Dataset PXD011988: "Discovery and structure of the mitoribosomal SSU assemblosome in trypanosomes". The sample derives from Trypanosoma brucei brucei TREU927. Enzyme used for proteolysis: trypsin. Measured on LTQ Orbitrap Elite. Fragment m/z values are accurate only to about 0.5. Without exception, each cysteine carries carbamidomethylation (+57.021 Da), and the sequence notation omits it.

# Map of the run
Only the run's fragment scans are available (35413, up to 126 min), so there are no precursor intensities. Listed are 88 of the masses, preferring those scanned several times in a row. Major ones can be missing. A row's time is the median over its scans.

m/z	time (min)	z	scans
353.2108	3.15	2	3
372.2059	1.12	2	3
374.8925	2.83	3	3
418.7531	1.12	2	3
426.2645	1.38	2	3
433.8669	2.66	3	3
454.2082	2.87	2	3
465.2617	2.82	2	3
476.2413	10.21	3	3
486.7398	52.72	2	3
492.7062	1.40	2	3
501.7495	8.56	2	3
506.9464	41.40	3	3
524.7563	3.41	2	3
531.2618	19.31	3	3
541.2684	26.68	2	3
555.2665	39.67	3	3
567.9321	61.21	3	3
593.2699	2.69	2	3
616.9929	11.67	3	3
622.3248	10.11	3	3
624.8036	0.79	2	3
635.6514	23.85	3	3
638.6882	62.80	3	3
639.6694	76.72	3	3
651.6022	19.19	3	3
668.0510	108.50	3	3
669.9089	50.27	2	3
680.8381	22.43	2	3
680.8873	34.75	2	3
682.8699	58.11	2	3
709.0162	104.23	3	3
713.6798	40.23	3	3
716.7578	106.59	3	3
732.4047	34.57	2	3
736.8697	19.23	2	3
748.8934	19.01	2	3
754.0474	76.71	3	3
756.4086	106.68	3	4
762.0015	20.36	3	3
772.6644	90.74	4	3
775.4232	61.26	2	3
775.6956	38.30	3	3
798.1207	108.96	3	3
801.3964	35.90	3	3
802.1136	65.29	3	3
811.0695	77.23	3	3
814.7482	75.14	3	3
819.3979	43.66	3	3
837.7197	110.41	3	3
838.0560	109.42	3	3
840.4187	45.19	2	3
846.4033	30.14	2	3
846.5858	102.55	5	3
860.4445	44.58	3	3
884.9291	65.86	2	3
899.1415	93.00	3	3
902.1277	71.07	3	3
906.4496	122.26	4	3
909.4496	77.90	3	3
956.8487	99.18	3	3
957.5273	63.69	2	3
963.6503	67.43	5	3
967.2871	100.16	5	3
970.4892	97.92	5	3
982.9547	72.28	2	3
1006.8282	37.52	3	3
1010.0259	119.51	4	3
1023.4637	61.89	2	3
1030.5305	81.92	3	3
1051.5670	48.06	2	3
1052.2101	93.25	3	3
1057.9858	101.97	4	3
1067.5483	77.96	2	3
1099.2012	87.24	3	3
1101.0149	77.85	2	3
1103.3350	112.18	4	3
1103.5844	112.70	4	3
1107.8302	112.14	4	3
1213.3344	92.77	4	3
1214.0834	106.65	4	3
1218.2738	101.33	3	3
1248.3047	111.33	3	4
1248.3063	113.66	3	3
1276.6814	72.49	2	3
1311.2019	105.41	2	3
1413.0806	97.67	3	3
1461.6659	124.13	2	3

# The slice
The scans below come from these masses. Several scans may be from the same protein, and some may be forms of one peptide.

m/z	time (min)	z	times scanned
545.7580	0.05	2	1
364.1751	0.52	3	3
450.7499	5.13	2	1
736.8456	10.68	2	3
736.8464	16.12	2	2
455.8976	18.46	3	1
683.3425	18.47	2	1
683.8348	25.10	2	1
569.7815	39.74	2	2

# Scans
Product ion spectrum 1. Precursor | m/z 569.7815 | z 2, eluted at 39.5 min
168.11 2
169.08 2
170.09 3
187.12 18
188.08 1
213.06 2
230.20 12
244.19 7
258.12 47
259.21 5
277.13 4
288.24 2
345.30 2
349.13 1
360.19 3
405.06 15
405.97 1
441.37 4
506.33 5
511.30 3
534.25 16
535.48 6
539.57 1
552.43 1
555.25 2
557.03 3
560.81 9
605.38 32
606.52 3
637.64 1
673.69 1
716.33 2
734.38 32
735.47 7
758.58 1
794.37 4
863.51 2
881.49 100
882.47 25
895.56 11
Assigned peaks: y2 +PK at 244.19, y3 +T at 345.30, y5 +PY at 605.38, y6 +E at 734.38, y7 +F at 881.49, y7^2 at 441.37, b2 +AW at 258.12, b3 +F at 405.06, b4 +E at 534.25, b6 +PY at 794.37, b7 +T at 895.56, a2 at 230.20, a4 at 506.33, precursor-H2O^2 at 560.81, b3 M+1 at 405.97, y5 M+1 at 606.52, y6 M+1 at 735.47, y7 M+1 at 882.47
Ranked matches:
1. AWFEPYTPK (99%)

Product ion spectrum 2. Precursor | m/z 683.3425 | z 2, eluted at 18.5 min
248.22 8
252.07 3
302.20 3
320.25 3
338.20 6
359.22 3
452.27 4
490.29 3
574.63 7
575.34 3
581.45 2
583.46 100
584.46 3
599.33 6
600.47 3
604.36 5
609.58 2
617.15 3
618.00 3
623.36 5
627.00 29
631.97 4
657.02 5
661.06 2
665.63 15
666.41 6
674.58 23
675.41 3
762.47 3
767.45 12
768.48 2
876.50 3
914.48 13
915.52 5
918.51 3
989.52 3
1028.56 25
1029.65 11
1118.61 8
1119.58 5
Assigned peaks: y2 +TK at 248.22, y4 +LE at 490.29, y5 +N at 604.36, y6 +Y at 767.45, y7 +F at 914.48, y8 +N at 1028.56, y9^2 +H at 583.46, y10^2 +S at 627.00, b3 +ISH at 338.20, b4 +N at 452.27, b5 +F at 599.33, b6 +Y at 762.47, b7 +N at 876.50, b8 +L at 989.52, b9 +E at 1118.61, y3-H2O at 359.22, b3-H2O at 320.25, b5-H2O at 581.45, precursor-H2O^2 at 674.58, b5 M+1 at 600.47, y6 M+1 at 768.48, y7 M+1 at 915.52, y8 M+1 at 1029.65, b9 M+1 at 1119.58
Ranked matches:
1. ISHNFYNLETK (99%)

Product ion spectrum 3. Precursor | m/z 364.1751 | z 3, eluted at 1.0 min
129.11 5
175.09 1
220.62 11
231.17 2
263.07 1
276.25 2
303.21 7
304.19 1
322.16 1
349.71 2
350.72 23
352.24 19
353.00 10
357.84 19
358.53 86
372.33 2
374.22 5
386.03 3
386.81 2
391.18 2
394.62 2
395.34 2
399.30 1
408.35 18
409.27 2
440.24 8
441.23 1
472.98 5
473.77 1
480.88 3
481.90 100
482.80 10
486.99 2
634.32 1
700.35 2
Assigned peaks: y2 +QR at 303.21, y3 +H at 440.24, y3^2 at 220.62, y5 +ME at 700.35, y5^2 at 350.72, y6^2 +D at 408.35, y7^2 +F at 481.90, b3 +KFD at 391.18, b6^2 +MEH at 394.62, b3-NH3 at 374.22, precursor-H2O^3 at 358.53, y3 M+1 at 441.23
Ranked matches:
1. KFDMEHQR (99%)

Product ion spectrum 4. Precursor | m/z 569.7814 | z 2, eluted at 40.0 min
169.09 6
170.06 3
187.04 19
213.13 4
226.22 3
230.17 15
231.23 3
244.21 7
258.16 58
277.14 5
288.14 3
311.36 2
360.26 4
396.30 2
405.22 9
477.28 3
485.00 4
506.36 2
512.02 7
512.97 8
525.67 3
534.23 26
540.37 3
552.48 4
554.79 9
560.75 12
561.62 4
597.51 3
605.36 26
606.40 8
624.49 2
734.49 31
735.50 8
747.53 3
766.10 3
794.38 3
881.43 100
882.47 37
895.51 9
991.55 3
Same precursor as scan 1. The peaks in common include that scan's b3, b4, b6, b7, y2, y5, y6 and y7.
Assigned peaks: y2 +PK at 244.21, y5 +PYT at 605.36, y6 +E at 734.49, y7 +F at 881.43, b2 +AW at 258.16, b3 +F at 405.22, b4 +E at 534.23, b6 +PY at 794.38, b7 +T at 895.51, y2-H2O at 226.22, a2 at 230.17, a4 at 506.36, precursor-H2O^2 at 560.75, y5 M+1 at 606.40, y6 M+1 at 735.50, y7 M+1 at 882.47
Ranked matches:
1. AWFEPYTPK (99%)

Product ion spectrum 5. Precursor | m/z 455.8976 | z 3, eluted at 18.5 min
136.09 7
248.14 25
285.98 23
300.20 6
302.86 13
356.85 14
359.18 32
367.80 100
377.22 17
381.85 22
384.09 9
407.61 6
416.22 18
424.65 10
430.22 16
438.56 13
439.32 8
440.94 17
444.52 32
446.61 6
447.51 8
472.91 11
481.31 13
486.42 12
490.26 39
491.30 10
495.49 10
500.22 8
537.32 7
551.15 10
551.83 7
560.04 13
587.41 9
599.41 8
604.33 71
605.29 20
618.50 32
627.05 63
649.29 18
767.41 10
Same neutral mass as scan 2, at another charge and at about the same time. Shared peaks include that scan's b5, y2, y4, y5, y6 and y10^2.
Assigned peaks: y2 +TK at 248.14, y3 +E at 377.22, y4 +L at 490.26, y5 +N at 604.33, y5^2 at 302.86, y6 +Y at 767.41, y6^2 at 384.09, y10^2 at 627.05, b5 at 599.41, b5^2 at 300.20, b6^2 +Y at 381.85, b7^2 +N at 438.56, b8^2 +L at 495.49, b9^2 +E at 560.04, y3-H2O at 359.18, b8-H2O^2 at 486.42, imm. Y at 136.09, y4 M+1 at 491.30, y5 M+1 at 605.29
Ranked matches:
1. ISHNFYNLETK (99%)

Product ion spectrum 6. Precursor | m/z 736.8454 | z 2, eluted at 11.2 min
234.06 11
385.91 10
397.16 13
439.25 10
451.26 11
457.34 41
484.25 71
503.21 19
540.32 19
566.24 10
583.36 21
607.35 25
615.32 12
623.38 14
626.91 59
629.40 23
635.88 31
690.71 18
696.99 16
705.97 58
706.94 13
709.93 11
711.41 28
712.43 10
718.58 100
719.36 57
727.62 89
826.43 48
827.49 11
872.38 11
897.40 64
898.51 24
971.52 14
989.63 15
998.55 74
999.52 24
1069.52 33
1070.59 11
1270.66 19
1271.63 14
Assigned peaks: y2 +SK at 234.06, y3 +Y at 397.16, y4 +S at 484.25, y5 +V at 583.36, y7 +GA at 711.41, y8 +D at 826.43, y9 +A at 897.40, y10 +T at 998.55, y11 +A at 1069.52, y13^2 +GS at 607.35, y14 +G at 1270.66, y14^2 at 635.88, b12 at 989.63, y5-NH3 at 566.24, b8-H2O at 629.40, b11-H2O at 872.38, b12-H2O at 971.52, precursor-H2O^2 at 727.62, y7 M+1 at 712.43, y8 M+1 at 827.49, y9 M+1 at 898.51, y10 M+1 at 999.52, y11 M+1 at 1070.59, y14 M+1 at 1271.63
Ranked matches:
1. TTGGSATADGAVSYSK (99%)

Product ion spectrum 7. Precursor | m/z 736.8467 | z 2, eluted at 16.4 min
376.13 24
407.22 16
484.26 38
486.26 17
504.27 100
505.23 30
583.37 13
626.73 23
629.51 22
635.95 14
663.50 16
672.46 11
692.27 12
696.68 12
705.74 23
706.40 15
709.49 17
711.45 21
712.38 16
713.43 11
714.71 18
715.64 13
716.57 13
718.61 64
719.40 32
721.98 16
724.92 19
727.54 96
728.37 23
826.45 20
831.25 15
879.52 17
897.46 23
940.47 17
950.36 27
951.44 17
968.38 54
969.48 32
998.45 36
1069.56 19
The same precursor as scan 6, but 5 min later. Recurring here: scan 6's y4, y5, y7, y8, y9, y10, y11 and y14^2.
Assigned peaks: y4 at 484.26, y5 +V at 583.37, y7 +GA at 711.45, y8 +D at 826.45, y9 +A at 897.46, y10 +T at 998.45, y11 +A at 1069.56, y14^2 +GGS at 635.95, a5 at 376.13, precursor-H2O^2 at 727.54
Ranked matches:
1. TTGGSATADGAVSYSK (99%)

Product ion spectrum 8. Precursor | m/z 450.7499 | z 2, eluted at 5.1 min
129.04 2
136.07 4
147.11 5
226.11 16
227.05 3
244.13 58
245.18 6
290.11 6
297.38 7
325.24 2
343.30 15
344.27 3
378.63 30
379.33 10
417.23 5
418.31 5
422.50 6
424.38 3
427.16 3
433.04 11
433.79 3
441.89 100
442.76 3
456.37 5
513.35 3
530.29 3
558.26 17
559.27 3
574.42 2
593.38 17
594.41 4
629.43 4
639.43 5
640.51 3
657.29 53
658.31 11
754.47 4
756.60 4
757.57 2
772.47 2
Assigned peaks: y1 +K at 147.11, y2 +P at 244.13, y3 +V at 343.30, y4 +I at 456.37, y5 +H at 593.38, y5^2 at 297.38, y6^2 +Y at 378.63, b5 at 558.26, b6 +V at 657.29, b7 +P at 754.47, y1-H2O at 129.04, y2-H2O at 226.11, y3-H2O at 325.24, b3-H2O at 290.11, b4-H2O at 427.16, b6-H2O at 639.43, a4 at 417.23, a5 at 530.29, precursor-H2O^2 at 441.89, imm. Y at 136.07, b5 M+1 at 559.27, y5 M+1 at 594.41, b6-H2O M+1 at 640.51, b6 M+1 at 658.31
Ranked matches:
1. GSYHIVPK (99%)

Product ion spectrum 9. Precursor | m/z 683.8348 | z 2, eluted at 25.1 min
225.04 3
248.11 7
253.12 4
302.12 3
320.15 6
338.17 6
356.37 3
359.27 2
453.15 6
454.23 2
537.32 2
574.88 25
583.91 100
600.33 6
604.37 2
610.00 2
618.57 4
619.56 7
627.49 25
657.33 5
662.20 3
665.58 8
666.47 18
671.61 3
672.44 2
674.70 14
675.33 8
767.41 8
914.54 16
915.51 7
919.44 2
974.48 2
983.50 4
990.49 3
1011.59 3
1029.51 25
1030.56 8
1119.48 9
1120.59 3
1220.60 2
Relative to scan 5, this peptide measures about 0.98 Da heavier. Recurring here: that scan's y2, y5, y6 and y10^2.
Assigned peaks: y2 +TK at 248.11, y5 +NLE at 604.37, y6 +Y at 767.41, y7 +F at 914.54, y8 +N(+0.98) at 1029.51, y9^2 +H at 583.91, y10^2 +S at 627.49, b3 +ISH at 338.17, b4 +N(+0.98) at 453.15, b5 +F at 600.33, b8 +YNL at 990.49, b9 +E at 1119.48, b10 +T at 1220.60, y3-H2O at 359.27, y8-H2O at 1011.59, y9-H2O^2 at 574.88, b3-H2O at 320.15, precursor-H2O^2 at 674.70, y7 M+1 at 915.51, y8 M+1 at 1030.56, b9 M+1 at 1120.59
Ranked matches:
1. ISHN(+0.98)FYNLETK (99%)

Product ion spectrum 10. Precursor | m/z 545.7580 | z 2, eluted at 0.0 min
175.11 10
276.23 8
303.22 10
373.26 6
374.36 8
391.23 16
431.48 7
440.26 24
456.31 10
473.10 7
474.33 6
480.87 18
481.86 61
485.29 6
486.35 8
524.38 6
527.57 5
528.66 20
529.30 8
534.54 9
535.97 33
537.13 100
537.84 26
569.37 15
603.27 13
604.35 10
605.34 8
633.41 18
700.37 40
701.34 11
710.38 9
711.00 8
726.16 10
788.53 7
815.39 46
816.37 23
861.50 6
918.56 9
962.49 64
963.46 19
Same neutral mass as scan 3, in a different charge state. Recurring here: that scan's b3, y2, y3, y5 and y7^2.
Assigned peaks: y1 +R at 175.11, y2 +Q at 303.22, y3 +H at 440.26, y4 +E at 569.37, y5 +M at 700.37, y6 +D at 815.39, y7 +F at 962.49, y7^2 at 481.86, b2 +KF at 276.23, b3 +D at 391.23, b6 +MEH at 788.53, b3-H2O at 373.26, b3-NH3 at 374.36, b5-H2O at 633.41, precursor-H2O^2 at 537.13, y5 M+1 at 701.34, y6 M+1 at 816.37, y7 M+1 at 963.46
Ranked matches:
1. KFDMEHQR (99%)

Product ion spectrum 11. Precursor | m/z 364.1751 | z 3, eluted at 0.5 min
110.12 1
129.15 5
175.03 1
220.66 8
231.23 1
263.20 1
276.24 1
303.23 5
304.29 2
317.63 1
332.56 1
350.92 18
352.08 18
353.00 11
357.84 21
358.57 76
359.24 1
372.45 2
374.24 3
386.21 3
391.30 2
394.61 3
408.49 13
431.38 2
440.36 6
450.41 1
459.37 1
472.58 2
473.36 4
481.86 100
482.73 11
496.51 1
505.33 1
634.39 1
Same precursor as scan 3. Recurring here: that scan's b3, b6^2, y2, y3, y3^2, y5^2, y6^2 and y7^2.
Assigned peaks: y2 +QR at 303.23, y3 +H at 440.36, y3^2 at 220.66, y5^2 +ME at 350.92, y6^2 +D at 408.49, y7^2 +F at 481.86, b3 +KFD at 391.30, b6^2 +MEH at 394.61, b3-NH3 at 374.24, precursor-H2O^3 at 358.57
Ranked matches:
1. KFDMEHQR (99%)

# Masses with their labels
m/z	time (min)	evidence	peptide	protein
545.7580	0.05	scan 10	KFDMEHQR	Uncharacterized protein (Q38CI0)
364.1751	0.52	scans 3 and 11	KFDMEHQR	Uncharacterized protein (Q38CI0)
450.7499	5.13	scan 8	GSYHIVPK	Uncharacterized protein (Q38CI0)
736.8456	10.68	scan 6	TTGGSATADGAVSYSK	Uncharacterized protein (Q38CI0)
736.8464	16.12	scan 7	TTGGSATADGAVSYSK	Uncharacterized protein (Q38CI0)
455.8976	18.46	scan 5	ISHNFYNLETK	Uncharacterized protein (Q38CI0)
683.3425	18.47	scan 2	ISHNFYNLETK	Uncharacterized protein (Q38CI0)
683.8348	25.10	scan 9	ISHN(+0.98)FYNLETK	Uncharacterized protein (Q38CI0)
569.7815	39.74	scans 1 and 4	AWFEPYTPK	Uncharacterized protein (Q38CI0)

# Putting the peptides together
- Scans 1, 2, 3, 4, 5, 6, 7, 8, 9, 10 and 11: 5 peptides of Uncharacterized protein (Tb10.70.7650, Q38CI0). These scans cover residues 9-32 and 63-90 of its 541 residues.